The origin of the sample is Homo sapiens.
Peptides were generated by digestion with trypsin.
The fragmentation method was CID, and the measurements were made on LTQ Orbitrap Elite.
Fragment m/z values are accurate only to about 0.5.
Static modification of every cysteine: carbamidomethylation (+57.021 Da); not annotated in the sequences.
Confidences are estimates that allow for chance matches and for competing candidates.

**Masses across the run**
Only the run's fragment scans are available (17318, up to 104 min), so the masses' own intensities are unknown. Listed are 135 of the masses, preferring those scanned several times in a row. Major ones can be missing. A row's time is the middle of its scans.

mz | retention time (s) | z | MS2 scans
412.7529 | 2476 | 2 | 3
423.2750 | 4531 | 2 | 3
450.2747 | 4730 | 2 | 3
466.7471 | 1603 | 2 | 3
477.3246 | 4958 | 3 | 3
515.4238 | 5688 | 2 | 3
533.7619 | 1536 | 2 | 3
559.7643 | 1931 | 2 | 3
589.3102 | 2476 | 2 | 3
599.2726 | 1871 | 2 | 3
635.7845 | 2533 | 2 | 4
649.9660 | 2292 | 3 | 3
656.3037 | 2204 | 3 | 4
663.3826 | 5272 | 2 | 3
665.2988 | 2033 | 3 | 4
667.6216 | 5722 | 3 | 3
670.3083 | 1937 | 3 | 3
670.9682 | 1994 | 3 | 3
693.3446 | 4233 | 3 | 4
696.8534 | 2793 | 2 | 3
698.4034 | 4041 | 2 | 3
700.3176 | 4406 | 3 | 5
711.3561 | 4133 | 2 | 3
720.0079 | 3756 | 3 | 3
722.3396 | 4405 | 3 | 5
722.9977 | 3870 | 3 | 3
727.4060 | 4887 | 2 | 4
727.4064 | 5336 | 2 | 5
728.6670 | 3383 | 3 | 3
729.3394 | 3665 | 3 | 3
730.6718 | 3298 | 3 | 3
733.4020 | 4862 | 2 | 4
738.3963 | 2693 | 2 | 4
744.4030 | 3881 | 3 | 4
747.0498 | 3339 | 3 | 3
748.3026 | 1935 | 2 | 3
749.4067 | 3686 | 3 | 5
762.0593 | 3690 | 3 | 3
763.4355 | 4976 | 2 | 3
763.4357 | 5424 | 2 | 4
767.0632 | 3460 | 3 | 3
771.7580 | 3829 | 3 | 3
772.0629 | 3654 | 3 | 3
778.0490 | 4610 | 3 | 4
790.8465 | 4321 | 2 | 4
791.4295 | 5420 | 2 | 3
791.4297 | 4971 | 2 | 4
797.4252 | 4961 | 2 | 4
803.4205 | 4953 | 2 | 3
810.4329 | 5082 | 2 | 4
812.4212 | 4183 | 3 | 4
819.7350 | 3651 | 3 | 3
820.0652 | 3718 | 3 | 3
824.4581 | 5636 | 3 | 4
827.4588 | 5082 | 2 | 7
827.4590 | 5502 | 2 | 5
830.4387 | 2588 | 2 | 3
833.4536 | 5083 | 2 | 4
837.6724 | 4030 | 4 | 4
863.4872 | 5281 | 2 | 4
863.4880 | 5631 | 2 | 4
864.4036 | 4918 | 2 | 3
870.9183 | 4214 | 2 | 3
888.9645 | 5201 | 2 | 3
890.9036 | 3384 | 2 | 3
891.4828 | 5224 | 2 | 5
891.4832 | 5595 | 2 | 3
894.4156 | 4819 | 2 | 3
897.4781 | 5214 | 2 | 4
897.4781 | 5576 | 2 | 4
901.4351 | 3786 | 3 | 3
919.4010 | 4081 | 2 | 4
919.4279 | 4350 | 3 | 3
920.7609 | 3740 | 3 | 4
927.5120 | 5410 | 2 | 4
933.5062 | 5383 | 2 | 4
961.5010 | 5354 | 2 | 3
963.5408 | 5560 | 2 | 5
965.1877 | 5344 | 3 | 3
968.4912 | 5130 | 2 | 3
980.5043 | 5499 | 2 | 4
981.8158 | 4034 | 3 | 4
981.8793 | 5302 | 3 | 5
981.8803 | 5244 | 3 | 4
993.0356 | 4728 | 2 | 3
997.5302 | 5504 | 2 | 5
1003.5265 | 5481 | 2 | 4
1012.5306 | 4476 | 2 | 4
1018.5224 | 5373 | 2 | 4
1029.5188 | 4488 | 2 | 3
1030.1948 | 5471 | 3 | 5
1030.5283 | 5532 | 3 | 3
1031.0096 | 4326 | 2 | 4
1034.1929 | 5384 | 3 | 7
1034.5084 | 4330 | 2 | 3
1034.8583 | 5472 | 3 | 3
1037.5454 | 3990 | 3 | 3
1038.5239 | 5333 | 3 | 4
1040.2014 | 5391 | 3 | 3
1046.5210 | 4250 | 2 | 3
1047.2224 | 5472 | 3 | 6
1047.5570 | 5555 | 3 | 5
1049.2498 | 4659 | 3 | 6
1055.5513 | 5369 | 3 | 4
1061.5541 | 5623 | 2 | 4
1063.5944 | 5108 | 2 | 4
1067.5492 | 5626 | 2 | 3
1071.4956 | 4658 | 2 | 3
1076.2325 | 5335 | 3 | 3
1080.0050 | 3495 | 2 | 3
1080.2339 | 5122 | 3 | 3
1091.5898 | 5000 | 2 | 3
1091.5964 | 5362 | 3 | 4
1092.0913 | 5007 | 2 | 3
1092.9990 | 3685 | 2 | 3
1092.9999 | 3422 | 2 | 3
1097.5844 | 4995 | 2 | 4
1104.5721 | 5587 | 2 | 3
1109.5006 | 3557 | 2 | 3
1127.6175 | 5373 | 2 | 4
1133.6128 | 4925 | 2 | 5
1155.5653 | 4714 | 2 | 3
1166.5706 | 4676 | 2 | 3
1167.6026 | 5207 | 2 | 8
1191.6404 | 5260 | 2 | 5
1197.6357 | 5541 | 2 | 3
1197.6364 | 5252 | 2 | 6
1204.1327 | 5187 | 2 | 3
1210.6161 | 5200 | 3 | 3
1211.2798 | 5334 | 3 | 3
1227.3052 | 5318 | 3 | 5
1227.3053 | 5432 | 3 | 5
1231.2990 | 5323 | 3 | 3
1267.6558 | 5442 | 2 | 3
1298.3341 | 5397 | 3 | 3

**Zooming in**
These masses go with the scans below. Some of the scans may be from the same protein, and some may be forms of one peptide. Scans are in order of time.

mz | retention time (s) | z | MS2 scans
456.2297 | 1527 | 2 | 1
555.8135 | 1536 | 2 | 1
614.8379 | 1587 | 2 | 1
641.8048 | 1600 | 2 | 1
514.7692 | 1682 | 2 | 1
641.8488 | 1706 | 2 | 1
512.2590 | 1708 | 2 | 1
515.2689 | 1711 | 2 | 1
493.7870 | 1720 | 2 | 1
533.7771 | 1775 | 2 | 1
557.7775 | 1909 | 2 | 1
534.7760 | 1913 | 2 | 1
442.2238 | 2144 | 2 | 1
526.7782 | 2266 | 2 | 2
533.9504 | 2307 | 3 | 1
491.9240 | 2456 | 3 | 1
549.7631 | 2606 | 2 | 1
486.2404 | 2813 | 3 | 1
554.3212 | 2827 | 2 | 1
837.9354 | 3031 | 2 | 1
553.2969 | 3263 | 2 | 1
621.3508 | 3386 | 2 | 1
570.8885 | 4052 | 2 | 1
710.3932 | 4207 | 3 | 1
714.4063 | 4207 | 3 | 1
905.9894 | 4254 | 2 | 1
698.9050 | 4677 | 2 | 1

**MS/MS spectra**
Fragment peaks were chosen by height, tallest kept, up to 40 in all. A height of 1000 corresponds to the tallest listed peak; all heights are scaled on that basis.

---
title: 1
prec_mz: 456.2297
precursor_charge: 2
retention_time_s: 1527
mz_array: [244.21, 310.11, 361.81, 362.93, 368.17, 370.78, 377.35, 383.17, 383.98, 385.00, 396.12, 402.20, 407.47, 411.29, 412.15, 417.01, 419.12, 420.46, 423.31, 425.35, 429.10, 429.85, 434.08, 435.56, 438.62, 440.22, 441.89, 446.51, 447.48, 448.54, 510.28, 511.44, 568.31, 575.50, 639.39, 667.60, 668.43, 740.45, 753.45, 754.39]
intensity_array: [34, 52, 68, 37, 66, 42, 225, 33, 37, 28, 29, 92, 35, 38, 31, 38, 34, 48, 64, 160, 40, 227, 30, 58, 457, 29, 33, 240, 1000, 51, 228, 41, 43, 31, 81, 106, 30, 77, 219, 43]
First choice: GTNESLER[Label:13C(6)], 0.99
Ion assignments: [(377.35, "y6^2+"), (402.20, "b4"), (423.31, "y3"), (447.48, "precursor-H2O^2+"), (510.28, "y4"), (511.44, "y4 isotope"), (639.39, "y5"), (753.45, "y6"), (754.39, "y6 isotope")]

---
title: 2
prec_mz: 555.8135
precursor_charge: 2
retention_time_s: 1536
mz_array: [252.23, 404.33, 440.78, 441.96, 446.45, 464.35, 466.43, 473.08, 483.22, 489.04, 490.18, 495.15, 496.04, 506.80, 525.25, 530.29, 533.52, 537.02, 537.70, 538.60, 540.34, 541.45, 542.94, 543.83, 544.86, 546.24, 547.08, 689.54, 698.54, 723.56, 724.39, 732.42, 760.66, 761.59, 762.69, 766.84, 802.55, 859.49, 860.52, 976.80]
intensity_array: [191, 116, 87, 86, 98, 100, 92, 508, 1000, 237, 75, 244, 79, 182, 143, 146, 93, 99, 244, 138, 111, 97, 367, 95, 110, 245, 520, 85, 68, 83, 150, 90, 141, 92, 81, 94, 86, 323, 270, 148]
First choice: K[Label:13C(6)]TDAPQPDVK[Label:13C(6)], 0.99
Ion assignments: [(252.23, "y2"), (404.33, "b4-H2O"), (464.35, "y4"), (489.04, "y9^2+"), (547.08, "precursor-H2O^2+"), (689.54, "y6"), (859.49, "b8")]

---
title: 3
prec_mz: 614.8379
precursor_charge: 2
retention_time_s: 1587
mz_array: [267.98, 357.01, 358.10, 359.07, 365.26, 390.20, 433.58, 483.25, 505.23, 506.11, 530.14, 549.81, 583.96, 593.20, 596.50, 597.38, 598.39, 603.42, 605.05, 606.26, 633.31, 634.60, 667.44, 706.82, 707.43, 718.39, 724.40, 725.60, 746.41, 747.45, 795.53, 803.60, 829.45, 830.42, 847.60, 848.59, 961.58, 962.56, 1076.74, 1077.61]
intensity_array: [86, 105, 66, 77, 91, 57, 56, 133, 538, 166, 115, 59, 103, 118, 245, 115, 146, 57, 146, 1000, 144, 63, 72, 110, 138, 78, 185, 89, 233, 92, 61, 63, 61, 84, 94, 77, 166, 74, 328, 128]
First choice: R[Label:13C(6)]QVDQLTNDK[Label:13C(6)], 0.99
Ion assignments: [(267.98, "y2"), (390.20, "b3"), (483.25, "y4"), (505.23, "b4"), (506.11, "b4 isotope"), (596.50, "y5"), (597.38, "y5 isotope"), (606.26, "precursor-H2O^2+"), (633.31, "b5"), (707.43, "y6-NH3"), (718.39, "a6"), (724.40, "y6"), (746.41, "b6"), (747.45, "b6 isotope"), (829.45, "b7-H2O"), (830.42, "b7-NH3"), (847.60, "b7"), (961.58, "b8"), (962.56, "b8 isotope"), (1076.74, "b9"), (1077.61, "b9 isotope")]

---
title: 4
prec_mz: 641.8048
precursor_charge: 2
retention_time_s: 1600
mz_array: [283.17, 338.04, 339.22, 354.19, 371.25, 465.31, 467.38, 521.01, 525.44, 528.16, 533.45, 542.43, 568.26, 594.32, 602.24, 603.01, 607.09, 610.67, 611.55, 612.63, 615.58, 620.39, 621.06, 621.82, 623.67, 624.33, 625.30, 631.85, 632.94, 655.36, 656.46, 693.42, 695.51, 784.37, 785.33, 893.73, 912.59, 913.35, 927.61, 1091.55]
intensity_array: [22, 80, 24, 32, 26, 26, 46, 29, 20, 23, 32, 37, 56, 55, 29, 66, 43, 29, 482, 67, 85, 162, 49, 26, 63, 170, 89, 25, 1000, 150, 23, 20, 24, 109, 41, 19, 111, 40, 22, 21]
First choice: QAK[Carbamyl]QESTEYR, 0.90
Ion assignments: [(338.04, "y2"), (354.19, "b3-NH3"), (371.25, "b3"), (467.38, "y3"), (542.43, "y8^2+"), (568.26, "y4"), (632.94, "precursor-H2O^2+"), (655.36, "y5"), (656.46, "y5 isotope"), (784.37, "y6"), (785.33, "y6 isotope"), (912.59, "y7"), (927.61, "b8-H2O"), (1091.55, "b9-NH3")]

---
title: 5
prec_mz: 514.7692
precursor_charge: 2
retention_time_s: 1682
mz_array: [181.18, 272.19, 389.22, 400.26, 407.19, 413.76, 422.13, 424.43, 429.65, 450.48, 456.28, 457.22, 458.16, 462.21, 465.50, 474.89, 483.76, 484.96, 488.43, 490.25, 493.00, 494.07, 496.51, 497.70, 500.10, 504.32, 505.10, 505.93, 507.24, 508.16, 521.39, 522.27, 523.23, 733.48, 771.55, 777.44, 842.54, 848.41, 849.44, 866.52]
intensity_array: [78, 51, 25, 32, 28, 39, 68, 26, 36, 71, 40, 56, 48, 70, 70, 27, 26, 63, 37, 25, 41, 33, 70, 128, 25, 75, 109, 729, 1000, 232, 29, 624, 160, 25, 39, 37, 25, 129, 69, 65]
First choice: R[Label:13C(6)]PFDPNDR[Label:13C(6)], 0.99
Ion assignments: [(181.18, "y1"), (389.22, "b3-H2O"), (407.19, "b3"), (490.25, "y4-NH3"), (504.32, "b4-H2O"), (505.93, "precursor-H2O^2+"), (507.24, "y4"), (508.16, "y4 isotope"), (522.27, "b4"), (523.23, "b4 isotope"), (733.48, "b6"), (848.41, "b7"), (866.52, "y7")]

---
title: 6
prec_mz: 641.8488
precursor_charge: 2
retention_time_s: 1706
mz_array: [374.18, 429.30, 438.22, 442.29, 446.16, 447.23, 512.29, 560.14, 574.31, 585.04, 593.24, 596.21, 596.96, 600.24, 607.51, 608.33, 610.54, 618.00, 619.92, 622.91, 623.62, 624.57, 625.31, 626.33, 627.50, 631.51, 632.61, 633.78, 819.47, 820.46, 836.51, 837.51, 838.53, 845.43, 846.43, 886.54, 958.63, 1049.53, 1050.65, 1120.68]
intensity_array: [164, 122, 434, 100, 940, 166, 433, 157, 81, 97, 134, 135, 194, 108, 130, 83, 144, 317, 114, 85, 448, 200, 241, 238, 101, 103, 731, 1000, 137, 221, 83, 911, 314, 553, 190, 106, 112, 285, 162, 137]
First choice: R[Label:13C(6)]APDQAAEIGSR[Label:13C(6)], 0.99
Ion assignments: [(429.30, "b4-NH3"), (438.22, "y4"), (446.16, "b4"), (447.23, "b4 isotope"), (574.31, "b5"), (632.61, "precursor-H2O^2+"), (633.78, "precursor-NH3^2+"), (819.47, "y8-H2O"), (820.46, "y8-NH3"), (837.51, "y8"), (838.53, "y8 isotope"), (845.43, "b8"), (846.43, "b8 isotope"), (958.63, "b9"), (1049.53, "y10"), (1050.65, "y10 isotope"), (1120.68, "y11")]

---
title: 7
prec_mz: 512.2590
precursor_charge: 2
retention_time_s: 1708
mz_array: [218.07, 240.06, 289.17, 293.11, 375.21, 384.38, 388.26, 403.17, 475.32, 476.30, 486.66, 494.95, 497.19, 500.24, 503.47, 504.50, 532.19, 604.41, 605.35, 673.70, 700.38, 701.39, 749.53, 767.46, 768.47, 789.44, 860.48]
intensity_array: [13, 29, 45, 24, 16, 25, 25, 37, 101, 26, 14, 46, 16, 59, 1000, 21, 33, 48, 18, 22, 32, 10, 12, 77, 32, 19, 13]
First choice: QQYESVAAK, 0.99
Ion assignments: [(240.06, "b2-NH3"), (289.17, "y3"), (384.38, "y7^2+"), (388.26, "y4"), (403.17, "b3-NH3"), (475.32, "y5"), (476.30, "y5 isotope"), (503.47, "precursor-H2O^2+"), (532.19, "b4-NH3"), (604.41, "y6"), (605.35, "y6 isotope"), (767.46, "y7"), (768.47, "y7 isotope")]

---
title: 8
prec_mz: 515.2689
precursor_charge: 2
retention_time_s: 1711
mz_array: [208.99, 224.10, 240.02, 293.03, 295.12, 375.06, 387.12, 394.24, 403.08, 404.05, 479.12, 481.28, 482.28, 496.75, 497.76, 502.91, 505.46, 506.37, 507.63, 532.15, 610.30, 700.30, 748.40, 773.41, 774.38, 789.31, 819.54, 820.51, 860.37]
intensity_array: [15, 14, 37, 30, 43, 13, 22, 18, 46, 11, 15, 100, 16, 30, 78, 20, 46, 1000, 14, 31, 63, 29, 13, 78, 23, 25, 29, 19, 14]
Relative to scan 7, the neutral mass is about 6.02 Da heavier. Shifted by that mass, divided by the ion's charge: scan 7's y3 to 295.12, y5 to 481.28, y6 to 610.30, y7 to 773.41, y7^2+ to 387.12.
First choice: QQYESVAAK[Label:13C(6)], 0.99
Ion assignments: [(224.10, "y2"), (240.02, "b2-NH3"), (295.12, "y3"), (387.12, "y7^2+"), (403.08, "b3-NH3"), (404.05, "b3-NH3 isotope"), (481.28, "y5"), (482.28, "y5 isotope"), (506.37, "precursor-H2O^2+"), (532.15, "b4-NH3"), (610.30, "y6"), (773.41, "y7"), (774.38, "y7 isotope"), (789.31, "b7-NH3"), (860.37, "b8-NH3")]

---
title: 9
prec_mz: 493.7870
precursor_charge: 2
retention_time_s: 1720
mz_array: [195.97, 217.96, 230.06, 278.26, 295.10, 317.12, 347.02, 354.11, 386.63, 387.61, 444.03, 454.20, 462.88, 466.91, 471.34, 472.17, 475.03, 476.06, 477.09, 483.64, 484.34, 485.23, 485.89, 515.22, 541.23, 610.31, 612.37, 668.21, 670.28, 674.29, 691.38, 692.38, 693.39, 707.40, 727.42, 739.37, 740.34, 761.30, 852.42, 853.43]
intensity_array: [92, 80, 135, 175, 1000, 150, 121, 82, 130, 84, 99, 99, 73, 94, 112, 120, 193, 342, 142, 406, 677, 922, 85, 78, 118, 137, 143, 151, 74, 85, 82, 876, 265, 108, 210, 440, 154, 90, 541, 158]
First choice: K[Label:13C(6)]LELSDNR[Label:13C(6)], 0.99
Ion assignments: [(295.10, "y2"), (485.23, "precursor-H2O^2+"), (610.31, "y5"), (674.29, "b6-H2O"), (692.38, "b6"), (693.39, "b6 isotope"), (739.37, "y6"), (740.34, "y6 isotope"), (852.42, "y7"), (853.43, "y7 isotope")]

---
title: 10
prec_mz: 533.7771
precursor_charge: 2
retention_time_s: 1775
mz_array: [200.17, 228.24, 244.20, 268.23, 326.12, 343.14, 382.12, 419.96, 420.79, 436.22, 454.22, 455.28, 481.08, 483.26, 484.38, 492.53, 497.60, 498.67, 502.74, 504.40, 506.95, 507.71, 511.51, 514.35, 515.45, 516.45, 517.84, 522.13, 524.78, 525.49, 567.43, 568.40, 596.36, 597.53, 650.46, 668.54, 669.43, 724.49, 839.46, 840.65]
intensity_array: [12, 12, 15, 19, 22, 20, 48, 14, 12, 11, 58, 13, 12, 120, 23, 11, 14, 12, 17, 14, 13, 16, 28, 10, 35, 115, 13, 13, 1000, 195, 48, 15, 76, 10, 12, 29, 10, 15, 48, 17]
Relative to scan 3, the neutral mass is about 162.12 Da lighter. Recurring here: scan 3's y4 and y5. Moved by the same mass: scan 3's b4 to 343.14 (b3 here).
First choice: QVDQLTNDK[Label:13C(6)], 0.99
Ion assignments: [(326.12, "b3-NH3"), (343.14, "b3"), (382.12, "y3"), (454.22, "b4-NH3"), (455.28, "b4-NH3 isotope"), (483.26, "y4"), (484.38, "y4 isotope"), (524.78, "precursor-H2O^2+"), (567.43, "b5-NH3"), (568.40, "b5-NH3 isotope"), (596.36, "y5"), (597.53, "y5 isotope"), (839.46, "y7"), (840.65, "y7 isotope")]

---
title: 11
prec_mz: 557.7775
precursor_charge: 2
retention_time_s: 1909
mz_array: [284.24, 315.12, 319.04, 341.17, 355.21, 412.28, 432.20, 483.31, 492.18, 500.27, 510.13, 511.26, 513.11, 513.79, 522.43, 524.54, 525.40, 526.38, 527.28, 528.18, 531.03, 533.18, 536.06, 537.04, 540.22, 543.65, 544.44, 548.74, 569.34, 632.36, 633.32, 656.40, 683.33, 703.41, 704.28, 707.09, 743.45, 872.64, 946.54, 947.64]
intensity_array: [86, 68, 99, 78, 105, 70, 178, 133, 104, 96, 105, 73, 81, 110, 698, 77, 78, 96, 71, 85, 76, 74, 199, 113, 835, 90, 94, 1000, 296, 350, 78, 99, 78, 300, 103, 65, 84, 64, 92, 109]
First choice: APDQAAEIGSR, 0.99
Ion assignments: [(284.24, "b3"), (319.04, "y3"), (412.28, "b4"), (432.20, "y4"), (483.31, "b5"), (522.43, "y10^2+"), (548.74, "precursor-H2O^2+"), (632.36, "y6"), (633.32, "y6 isotope"), (683.33, "b7"), (703.41, "y7"), (704.28, "y7 isotope"), (946.54, "y9")]

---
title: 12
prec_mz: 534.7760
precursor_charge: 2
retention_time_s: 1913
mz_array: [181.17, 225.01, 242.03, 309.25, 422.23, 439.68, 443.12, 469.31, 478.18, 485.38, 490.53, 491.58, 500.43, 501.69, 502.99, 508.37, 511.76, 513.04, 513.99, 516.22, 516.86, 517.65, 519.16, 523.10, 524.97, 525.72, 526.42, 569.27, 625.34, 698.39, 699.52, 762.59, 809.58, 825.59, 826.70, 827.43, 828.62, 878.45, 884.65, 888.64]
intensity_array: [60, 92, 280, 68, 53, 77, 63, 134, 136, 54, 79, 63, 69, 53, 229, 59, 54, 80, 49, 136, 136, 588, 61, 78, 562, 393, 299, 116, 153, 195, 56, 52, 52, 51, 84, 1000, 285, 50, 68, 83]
First choice: LQEEM[Oxidation]LQR[Label:13C(6)], 0.99
Ion assignments: [(181.17, "y1"), (225.01, "b2-NH3"), (242.03, "b2"), (309.25, "y2"), (422.23, "y3"), (469.31, "y7-H2O^2+"), (478.18, "y7^2+"), (500.43, "b4"), (569.27, "y4"), (698.39, "y5"), (699.52, "y5 isotope"), (827.43, "y6"), (828.62, "y6 isotope"), (888.64, "b7")]

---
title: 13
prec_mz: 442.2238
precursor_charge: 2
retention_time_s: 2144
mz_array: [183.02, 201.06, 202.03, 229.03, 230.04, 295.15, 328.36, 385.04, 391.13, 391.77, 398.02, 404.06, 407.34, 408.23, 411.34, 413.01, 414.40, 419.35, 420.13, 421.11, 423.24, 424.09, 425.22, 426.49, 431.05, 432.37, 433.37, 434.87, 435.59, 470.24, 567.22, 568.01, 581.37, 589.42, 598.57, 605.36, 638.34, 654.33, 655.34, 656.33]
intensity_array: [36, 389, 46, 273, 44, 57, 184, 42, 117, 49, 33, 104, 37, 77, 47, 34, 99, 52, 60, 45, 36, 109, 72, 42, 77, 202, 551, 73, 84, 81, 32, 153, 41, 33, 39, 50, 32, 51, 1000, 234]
First choice: DISCLNR[Label:13C(6)], 0.99
Ion assignments: [(201.06, "a2"), (229.03, "b2"), (295.15, "y2"), (328.36, "y5^2+"), (391.13, "y3-NH3"), (408.23, "y3"), (433.37, "precursor-H2O^2+"), (638.34, "y5-NH3"), (655.34, "y5"), (656.33, "y5 isotope")]

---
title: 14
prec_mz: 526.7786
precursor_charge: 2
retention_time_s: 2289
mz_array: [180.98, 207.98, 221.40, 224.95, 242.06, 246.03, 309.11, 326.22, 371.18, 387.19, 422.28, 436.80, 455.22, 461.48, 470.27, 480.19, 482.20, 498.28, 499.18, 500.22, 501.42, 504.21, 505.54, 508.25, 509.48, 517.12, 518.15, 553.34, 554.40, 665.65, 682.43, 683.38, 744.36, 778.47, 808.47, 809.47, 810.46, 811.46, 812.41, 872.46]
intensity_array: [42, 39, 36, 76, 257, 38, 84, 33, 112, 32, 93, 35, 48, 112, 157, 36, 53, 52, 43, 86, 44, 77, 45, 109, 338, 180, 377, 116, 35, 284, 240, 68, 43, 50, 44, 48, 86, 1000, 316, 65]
Compared with scan 12, this peptide measures about 15.99 Da lighter. The peaks in common include scan 12's b2, b4, y2 and y3. Moved by the same mass, divided by the ion's charge: scan 12's b7 to 872.46, y4 to 553.34, y5 to 682.43, y6 to 811.46, y7^2+ to 470.27.
First choice: LQEEMLQR[Label:13C(6)], 0.99
Ion assignments: [(242.06, "b2"), (309.11, "y2"), (371.18, "b3"), (422.28, "y3"), (461.48, "y7-H2O^2+"), (470.27, "y7^2+"), (482.20, "b4-H2O"), (500.22, "b4"), (518.15, "precursor-H2O^2+"), (553.34, "y4"), (554.40, "y4 isotope"), (682.43, "y5"), (683.38, "y5 isotope"), (744.36, "b6"), (811.46, "y6"), (812.41, "y6 isotope"), (872.46, "b7")]

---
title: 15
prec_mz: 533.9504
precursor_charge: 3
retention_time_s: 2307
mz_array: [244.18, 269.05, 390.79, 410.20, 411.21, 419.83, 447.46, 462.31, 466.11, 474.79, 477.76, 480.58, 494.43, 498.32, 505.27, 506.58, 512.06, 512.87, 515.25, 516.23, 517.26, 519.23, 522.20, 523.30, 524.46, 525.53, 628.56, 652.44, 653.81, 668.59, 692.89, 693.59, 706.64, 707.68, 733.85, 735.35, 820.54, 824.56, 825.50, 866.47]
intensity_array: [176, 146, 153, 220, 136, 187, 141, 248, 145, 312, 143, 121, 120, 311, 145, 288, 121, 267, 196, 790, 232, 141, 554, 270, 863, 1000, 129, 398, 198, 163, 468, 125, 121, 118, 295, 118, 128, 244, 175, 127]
First choice: TNEK[Label:13C(6)]VELQELNDR[Label:13C(6)], 0.99
Ion assignments: [(390.79, "y6^2+"), (410.20, "y3"), (447.46, "y7^2+"), (462.31, "b4-NH3 or y11^3+"), (474.79, "b8^2+"), (505.27, "y4-H2O"), (512.06, "y8^2+"), (628.56, "y10^2+"), (652.44, "y5"), (692.89, "y11^2+"), (820.54, "b7")]

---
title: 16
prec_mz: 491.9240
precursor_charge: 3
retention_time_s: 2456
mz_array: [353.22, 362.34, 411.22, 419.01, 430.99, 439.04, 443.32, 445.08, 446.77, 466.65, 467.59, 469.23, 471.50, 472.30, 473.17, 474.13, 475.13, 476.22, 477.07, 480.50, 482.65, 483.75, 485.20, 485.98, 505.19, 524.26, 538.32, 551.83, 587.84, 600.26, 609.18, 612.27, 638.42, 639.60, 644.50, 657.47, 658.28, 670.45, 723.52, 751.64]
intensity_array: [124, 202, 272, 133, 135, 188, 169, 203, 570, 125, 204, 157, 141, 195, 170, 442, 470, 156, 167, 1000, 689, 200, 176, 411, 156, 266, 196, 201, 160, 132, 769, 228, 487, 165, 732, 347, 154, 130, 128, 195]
First choice: CPNLTHLNLSGNK[Label:13C(6)], 0.99
Ion assignments: [(362.34, "b6^2+"), (411.22, "y4"), (485.20, "b4"), (485.98, "precursor-H2O^3+"), (524.26, "y5"), (551.83, "y10^2+"), (609.18, "y11^2+"), (638.42, "y6"), (639.60, "y6 isotope"), (657.47, "y12^2+")]

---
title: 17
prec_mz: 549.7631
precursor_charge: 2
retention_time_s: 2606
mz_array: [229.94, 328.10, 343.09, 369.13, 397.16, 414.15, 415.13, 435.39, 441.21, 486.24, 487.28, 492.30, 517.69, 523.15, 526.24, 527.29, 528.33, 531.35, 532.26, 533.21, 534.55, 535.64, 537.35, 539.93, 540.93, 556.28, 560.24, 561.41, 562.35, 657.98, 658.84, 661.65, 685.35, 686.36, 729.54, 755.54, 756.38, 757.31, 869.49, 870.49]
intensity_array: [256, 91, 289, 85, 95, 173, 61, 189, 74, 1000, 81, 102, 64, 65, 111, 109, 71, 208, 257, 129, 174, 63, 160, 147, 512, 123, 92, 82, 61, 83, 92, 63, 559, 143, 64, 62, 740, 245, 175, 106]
First choice: DNLAEDIM[Oxidation]R[Label:13C(6)], 0.99
Ion assignments: [(229.94, "b2"), (328.10, "y2"), (343.09, "b3"), (397.16, "b4-NH3"), (414.15, "b4"), (415.13, "b4 isotope"), (435.39, "y7^2+"), (441.21, "y3"), (492.30, "y8^2+"), (526.24, "b5-NH3"), (540.93, "precursor-H2O^2+"), (556.28, "y4"), (685.35, "y5"), (686.36, "y5 isotope"), (756.38, "y6"), (757.31, "y6 isotope"), (869.49, "y7"), (870.49, "y7 isotope")]

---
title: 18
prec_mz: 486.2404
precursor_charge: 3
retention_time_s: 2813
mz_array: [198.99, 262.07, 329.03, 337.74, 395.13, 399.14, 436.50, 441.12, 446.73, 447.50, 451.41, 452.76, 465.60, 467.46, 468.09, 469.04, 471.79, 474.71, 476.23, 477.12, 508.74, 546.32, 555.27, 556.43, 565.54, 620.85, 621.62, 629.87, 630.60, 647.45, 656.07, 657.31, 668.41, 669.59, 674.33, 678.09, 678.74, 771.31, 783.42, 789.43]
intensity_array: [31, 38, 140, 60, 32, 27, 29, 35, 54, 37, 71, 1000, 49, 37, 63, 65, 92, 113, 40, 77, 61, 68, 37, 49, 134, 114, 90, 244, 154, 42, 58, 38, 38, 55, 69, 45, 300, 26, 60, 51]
First choice: TPELNLDQFHDK, 0.99
Ion assignments: [(262.07, "y2"), (399.14, "y3"), (441.12, "b4"), (452.76, "y11^3+"), (508.74, "y8^2+"), (546.32, "y4"), (555.27, "b5"), (565.54, "y9^2+"), (620.85, "y10-H2O^2+"), (629.87, "y10^2+"), (668.41, "b6"), (674.33, "y5"), (678.74, "y11^2+"), (783.42, "b7"), (789.43, "y6")]

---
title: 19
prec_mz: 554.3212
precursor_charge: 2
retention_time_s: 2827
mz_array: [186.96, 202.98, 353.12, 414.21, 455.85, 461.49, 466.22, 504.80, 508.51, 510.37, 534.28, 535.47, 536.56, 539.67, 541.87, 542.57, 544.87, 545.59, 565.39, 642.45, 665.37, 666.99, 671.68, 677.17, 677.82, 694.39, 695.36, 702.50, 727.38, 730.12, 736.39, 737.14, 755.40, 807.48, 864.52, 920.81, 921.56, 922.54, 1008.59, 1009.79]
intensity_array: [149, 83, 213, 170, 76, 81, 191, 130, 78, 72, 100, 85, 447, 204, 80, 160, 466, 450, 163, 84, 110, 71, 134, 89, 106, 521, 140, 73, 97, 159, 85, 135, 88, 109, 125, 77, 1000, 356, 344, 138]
First choice: VSGGLEVLAEK[Label:13C(6)], 0.99
Ion assignments: [(186.96, "b2"), (353.12, "y3"), (414.21, "b5"), (461.49, "y9^2+"), (466.22, "y4"), (504.80, "y10^2+"), (544.87, "precursor-H2O^2+"), (565.39, "y5"), (642.45, "b7"), (694.39, "y6"), (695.36, "y6 isotope"), (727.38, "a8"), (755.40, "b8"), (807.48, "y7"), (864.52, "y8"), (921.56, "y9"), (922.54, "y9 isotope"), (1008.59, "y10")]

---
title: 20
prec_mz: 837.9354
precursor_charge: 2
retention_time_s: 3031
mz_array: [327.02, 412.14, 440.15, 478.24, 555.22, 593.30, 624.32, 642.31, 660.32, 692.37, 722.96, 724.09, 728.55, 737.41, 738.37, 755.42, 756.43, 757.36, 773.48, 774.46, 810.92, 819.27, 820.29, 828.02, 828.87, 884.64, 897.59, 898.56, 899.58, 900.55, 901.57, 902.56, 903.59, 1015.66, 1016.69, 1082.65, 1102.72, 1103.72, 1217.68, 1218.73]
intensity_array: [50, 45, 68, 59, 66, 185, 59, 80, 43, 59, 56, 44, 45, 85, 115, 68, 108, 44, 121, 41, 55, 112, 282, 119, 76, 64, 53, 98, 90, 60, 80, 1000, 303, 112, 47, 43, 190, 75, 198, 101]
First choice: ETNLDSLPLVDTHSK[Label:13C(6)], 0.99
Ion assignments: [(440.15, "b4-H2O"), (478.24, "y4"), (555.22, "b5-H2O"), (593.30, "y5"), (642.31, "b6-H2O"), (660.32, "b6"), (692.37, "y6"), (722.96, "y13^2+"), (755.42, "b7-H2O"), (756.43, "b7-NH3"), (757.36, "b7-NH3 isotope"), (773.48, "b7 or y14^2+"), (884.64, "y8-H2O"), (902.56, "y8"), (903.59, "y8 isotope"), (1015.66, "y9"), (1016.69, "y9 isotope"), (1082.65, "b10"), (1102.72, "y10"), (1103.72, "y10 isotope"), (1217.68, "y11"), (1218.73, "y11 isotope")]

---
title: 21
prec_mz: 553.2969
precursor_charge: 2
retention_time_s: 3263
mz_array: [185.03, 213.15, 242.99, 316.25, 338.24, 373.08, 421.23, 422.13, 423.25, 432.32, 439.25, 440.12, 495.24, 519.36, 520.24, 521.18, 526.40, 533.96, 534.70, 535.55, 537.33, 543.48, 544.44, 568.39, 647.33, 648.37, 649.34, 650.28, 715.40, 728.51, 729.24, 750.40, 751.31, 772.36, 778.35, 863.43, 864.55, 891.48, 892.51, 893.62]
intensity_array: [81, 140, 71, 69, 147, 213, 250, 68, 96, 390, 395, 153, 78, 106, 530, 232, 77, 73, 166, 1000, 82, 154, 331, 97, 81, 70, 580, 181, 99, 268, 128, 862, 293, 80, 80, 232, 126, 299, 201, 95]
First choice: ELLTEFGYK[Label:13C(6)], 0.99
Ion assignments: [(242.99, "b2"), (316.25, "y2"), (338.24, "b3-H2O"), (373.08, "y3"), (432.32, "y7^2+"), (439.25, "b4-H2O"), (440.12, "b4-H2O isotope"), (520.24, "y4"), (521.18, "y4 isotope"), (544.44, "precursor-H2O^2+"), (649.34, "y5"), (650.28, "y5 isotope"), (715.40, "b6-H2O"), (750.40, "y6"), (751.31, "y6 isotope"), (772.36, "b7-H2O"), (863.43, "y7"), (864.55, "y7 isotope")]

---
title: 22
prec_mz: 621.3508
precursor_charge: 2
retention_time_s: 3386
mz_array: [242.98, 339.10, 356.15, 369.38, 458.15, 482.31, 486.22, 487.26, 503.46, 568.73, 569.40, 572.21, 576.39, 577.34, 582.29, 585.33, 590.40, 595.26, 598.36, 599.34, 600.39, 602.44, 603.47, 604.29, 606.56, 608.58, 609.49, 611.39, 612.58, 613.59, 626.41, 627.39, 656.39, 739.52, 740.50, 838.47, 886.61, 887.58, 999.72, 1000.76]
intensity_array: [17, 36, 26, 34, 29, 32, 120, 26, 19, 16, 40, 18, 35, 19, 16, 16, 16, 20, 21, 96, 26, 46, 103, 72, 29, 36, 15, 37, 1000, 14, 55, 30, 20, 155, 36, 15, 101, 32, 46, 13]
First choice: QNLFLGSLTSR[Label:13C(6)], 0.99
Ion assignments: [(339.10, "b3-NH3"), (356.15, "b3"), (369.38, "y3"), (482.31, "y4"), (486.22, "b4-NH3"), (487.26, "b4-NH3 isotope"), (569.40, "y5"), (598.36, "b5-H2O"), (599.34, "b5-NH3"), (600.39, "b5-NH3 isotope"), (612.58, "precursor-H2O^2+"), (626.41, "y6"), (627.39, "y6 isotope"), (656.39, "b6-NH3"), (739.52, "y7"), (740.50, "y7 isotope"), (886.61, "y8"), (887.58, "y8 isotope"), (999.72, "y9"), (1000.76, "y9 isotope")]

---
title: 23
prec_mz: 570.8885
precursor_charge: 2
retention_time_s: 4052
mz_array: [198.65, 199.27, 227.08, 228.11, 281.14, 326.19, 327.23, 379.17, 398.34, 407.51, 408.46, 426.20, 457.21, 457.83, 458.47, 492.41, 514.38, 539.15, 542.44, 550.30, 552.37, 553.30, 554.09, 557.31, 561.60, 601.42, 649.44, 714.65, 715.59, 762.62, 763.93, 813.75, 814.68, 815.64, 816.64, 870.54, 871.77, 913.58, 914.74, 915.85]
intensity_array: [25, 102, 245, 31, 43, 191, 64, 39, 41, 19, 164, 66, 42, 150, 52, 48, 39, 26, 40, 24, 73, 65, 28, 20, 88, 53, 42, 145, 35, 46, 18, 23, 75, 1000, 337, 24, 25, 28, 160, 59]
First choice: LLVPILLPEK[Label:13C(6)], 0.99
Ion assignments: [(199.27, "a2"), (227.08, "b2"), (326.19, "b3"), (379.17, "y3"), (408.46, "y7^2+"), (457.83, "y8^2+"), (492.41, "y4"), (514.38, "y9^2+"), (561.60, "precursor-H2O^2+"), (649.44, "b6"), (762.62, "b7"), (815.64, "y7"), (816.64, "y7 isotope"), (914.74, "y8"), (915.85, "y8 isotope")]

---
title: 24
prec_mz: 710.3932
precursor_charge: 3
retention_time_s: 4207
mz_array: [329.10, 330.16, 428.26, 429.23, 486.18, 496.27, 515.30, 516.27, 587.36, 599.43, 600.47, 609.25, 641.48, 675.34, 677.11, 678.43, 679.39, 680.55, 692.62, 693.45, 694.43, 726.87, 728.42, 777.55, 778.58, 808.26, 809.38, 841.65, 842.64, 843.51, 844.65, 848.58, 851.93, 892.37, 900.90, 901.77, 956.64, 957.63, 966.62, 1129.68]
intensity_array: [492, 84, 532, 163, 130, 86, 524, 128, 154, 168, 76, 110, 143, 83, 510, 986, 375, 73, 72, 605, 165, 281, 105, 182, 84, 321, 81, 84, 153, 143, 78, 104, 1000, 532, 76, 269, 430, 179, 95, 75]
First choice: DLEKPFLLPVEAVYSVPGR, 0.99
Ion assignments: [(329.10, "y3"), (428.26, "y4"), (429.23, "y4 isotope"), (486.18, "b4"), (515.30, "y5"), (516.27, "y5 isotope"), (587.36, "y11^2+"), (641.48, "b11^2+"), (677.11, "b12^2+"), (678.43, "y6"), (679.39, "y6 isotope"), (726.87, "b13^2+"), (777.55, "y7"), (778.58, "y7 isotope"), (808.26, "b14^2+"), (842.64, "b15-H2O^2+"), (848.58, "y8"), (851.93, "b15^2+"), (900.90, "b16^2+"), (956.64, "b8"), (957.63, "b8 isotope")]

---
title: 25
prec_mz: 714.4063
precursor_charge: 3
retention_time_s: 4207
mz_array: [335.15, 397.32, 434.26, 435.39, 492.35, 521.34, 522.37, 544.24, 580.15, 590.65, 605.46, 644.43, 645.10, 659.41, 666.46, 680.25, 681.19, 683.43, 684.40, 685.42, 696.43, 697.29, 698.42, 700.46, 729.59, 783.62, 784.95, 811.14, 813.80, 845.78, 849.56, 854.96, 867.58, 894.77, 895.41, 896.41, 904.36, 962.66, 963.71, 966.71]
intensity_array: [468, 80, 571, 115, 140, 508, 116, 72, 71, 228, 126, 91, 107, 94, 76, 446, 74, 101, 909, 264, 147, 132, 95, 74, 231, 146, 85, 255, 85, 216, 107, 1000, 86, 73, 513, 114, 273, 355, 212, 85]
First choice: DLEK[Label:13C(6)]PFLLPVEAVYSVPGR[Label:13C(6)], 0.99
Ion assignments: [(335.15, "y3"), (434.26, "y4"), (435.39, "y4 isotope"), (492.35, "b4 or y9^2+"), (521.34, "y5"), (522.37, "y5 isotope"), (580.15, "b10^2+"), (590.65, "y11^2+"), (644.43, "b11^2+"), (666.46, "y6-H2O"), (680.25, "b12^2+"), (684.40, "y6"), (685.42, "y6 isotope"), (729.59, "b13^2+"), (783.62, "y7"), (811.14, "b14^2+"), (849.56, "b7"), (854.96, "b15^2+"), (904.36, "b16^2+"), (962.66, "b8"), (963.71, "b8 isotope")]

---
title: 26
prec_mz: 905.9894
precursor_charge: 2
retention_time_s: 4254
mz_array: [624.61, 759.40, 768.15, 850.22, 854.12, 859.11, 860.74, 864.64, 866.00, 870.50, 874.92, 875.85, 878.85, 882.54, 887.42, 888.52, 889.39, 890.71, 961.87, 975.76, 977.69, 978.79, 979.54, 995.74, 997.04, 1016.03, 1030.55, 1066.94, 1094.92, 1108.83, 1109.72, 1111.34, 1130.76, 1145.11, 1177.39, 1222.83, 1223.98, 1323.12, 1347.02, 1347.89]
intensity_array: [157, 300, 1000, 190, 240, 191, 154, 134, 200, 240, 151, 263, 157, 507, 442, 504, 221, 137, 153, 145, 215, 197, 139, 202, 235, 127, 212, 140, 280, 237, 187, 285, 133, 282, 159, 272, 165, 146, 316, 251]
First choice: YLPDTLLLEECGLLR[Label:13C(6)], 0.99
Ion assignments: [(624.61, "y5"), (768.15, "y13^2+"), (864.64, "y7-H2O"), (882.54, "y7"), (977.69, "y8-H2O"), (995.74, "y8"), (1108.83, "y9"), (1109.72, "y9 isotope"), (1323.12, "y11")]

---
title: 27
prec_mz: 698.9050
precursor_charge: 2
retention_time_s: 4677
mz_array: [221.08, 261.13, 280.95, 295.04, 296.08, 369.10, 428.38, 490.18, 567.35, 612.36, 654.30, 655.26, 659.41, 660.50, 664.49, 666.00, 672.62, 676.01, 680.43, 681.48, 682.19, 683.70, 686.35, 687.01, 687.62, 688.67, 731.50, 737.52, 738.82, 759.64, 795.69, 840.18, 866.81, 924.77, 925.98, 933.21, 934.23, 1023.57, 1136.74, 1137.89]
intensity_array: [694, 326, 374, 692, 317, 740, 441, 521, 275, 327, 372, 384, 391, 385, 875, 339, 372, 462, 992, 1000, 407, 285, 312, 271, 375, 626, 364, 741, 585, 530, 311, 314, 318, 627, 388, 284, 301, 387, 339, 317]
First choice: LFLVEDLVDSLK[Label:13C(6)], 0.90
Ion assignments: [(261.13, "b2"), (567.35, "y5"), (680.43, "y6"), (795.69, "y7"), (924.77, "y8"), (1023.57, "y9"), (1136.74, "y10")]

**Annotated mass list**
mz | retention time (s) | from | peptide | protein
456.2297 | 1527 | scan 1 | GTNESLER[Label:13C(6)] | VIM (or a close relative)
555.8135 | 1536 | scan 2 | K[Label:13C(6)]TDAPQPDVK[Label:13C(6)] | CANX
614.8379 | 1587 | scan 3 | R[Label:13C(6)]QVDQLTNDK[Label:13C(6)] | VIM
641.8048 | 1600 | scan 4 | QAK[Carbamyl]QESTEYR | VIM
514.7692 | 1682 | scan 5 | R[Label:13C(6)]PFDPNDR[Label:13C(6)] | SRSF7
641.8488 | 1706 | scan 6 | R[Label:13C(6)]APDQAAEIGSR[Label:13C(6)] | TIMM50
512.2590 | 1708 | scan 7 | QQYESVAAK | VIM
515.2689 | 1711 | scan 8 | QQYESVAAK[Label:13C(6)] | VIM
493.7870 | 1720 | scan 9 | K[Label:13C(6)]LELSDNR[Label:13C(6)] | ANP32A
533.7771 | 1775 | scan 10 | QVDQLTNDK[Label:13C(6)] | VIM
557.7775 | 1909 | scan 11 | APDQAAEIGSR | TIMM50
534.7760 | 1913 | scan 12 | LQEEM[Oxidation]LQR[Label:13C(6)] | VIM
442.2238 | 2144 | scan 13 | DISCLNR[Label:13C(6)] | TIMM50
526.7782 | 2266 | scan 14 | LQEEMLQR[Label:13C(6)] | VIM
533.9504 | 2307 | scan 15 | TNEK[Label:13C(6)]VELQELNDR[Label:13C(6)] | VIM (or a close relative)
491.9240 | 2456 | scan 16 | CPNLTHLNLSGNK[Label:13C(6)] | ANP32A
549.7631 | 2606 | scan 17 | DNLAEDIM[Oxidation]R[Label:13C(6)] | VIM
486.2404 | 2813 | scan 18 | TPELNLDQFHDK | CANX
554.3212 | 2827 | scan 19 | VSGGLEVLAEK[Label:13C(6)] | ANP32A (or a close relative)
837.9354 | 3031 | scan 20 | ETNLDSLPLVDTHSK[Label:13C(6)] | VIM
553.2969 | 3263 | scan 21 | ELLTEFGYK[Label:13C(6)] | TUFM
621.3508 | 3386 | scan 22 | QNLFLGSLTSR[Label:13C(6)] | TIMM50
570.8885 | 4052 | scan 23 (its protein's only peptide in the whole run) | LLVPILLPEK[Label:13C(6)] | MPDU1 (rests on one peptide)
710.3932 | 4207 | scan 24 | DLEKPFLLPVEAVYSVPGR | TUFM
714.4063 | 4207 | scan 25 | DLEK[Label:13C(6)]PFLLPVEAVYSVPGR[Label:13C(6)] | TUFM
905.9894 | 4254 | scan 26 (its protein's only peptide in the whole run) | YLPDTLLLEECGLLR[Label:13C(6)] | COMT (rests on one peptide)
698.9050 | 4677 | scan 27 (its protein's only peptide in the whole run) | LFLVEDLVDSLK[Label:13C(6)] | RTN3 (or a close relative) (rests on one peptide)

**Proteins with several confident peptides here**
- Scans 1, 3, 4, 7, 8, 10, 12, 14, 15, 17 and 20: 9 peptides of Vimentin (VIM, P08670). These scans cover residues 101-113, 159-168, 176-184, 189-196, 274-282, 311-320, 335-342 and 425-439 of its 466 residues. 2 of the peptides could also come from a close relative.
- Scans 2 and 18: 2 peptides of Calnexin (CANX, P27824). These scans cover residues 171-182 and 516-525 of its 592 residues.
- Scans 6, 11, 13 and 22: 4 peptides of Mitochondrial import inner membrane translocase subunit TIM50 (TIMM50, Q3ZCQ8). These scans cover residues 32-43, 233-239 and 335-345 of its 353 residues.
- Scans 9, 16 and 19: 3 peptides of Acidic leucine-rich nuclear phosphoprotein 32 family member A (ANP32A, P39687). These scans cover residues 68-99 of its 249 residues. 1 of the peptides could also come from a close relative.
- Scans 21, 24 and 25: 2 peptides of Elongation factor Tu, mitochondrial (TUFM, P49411). These scans cover residues 204-212 and 256-274 of its 455 residues.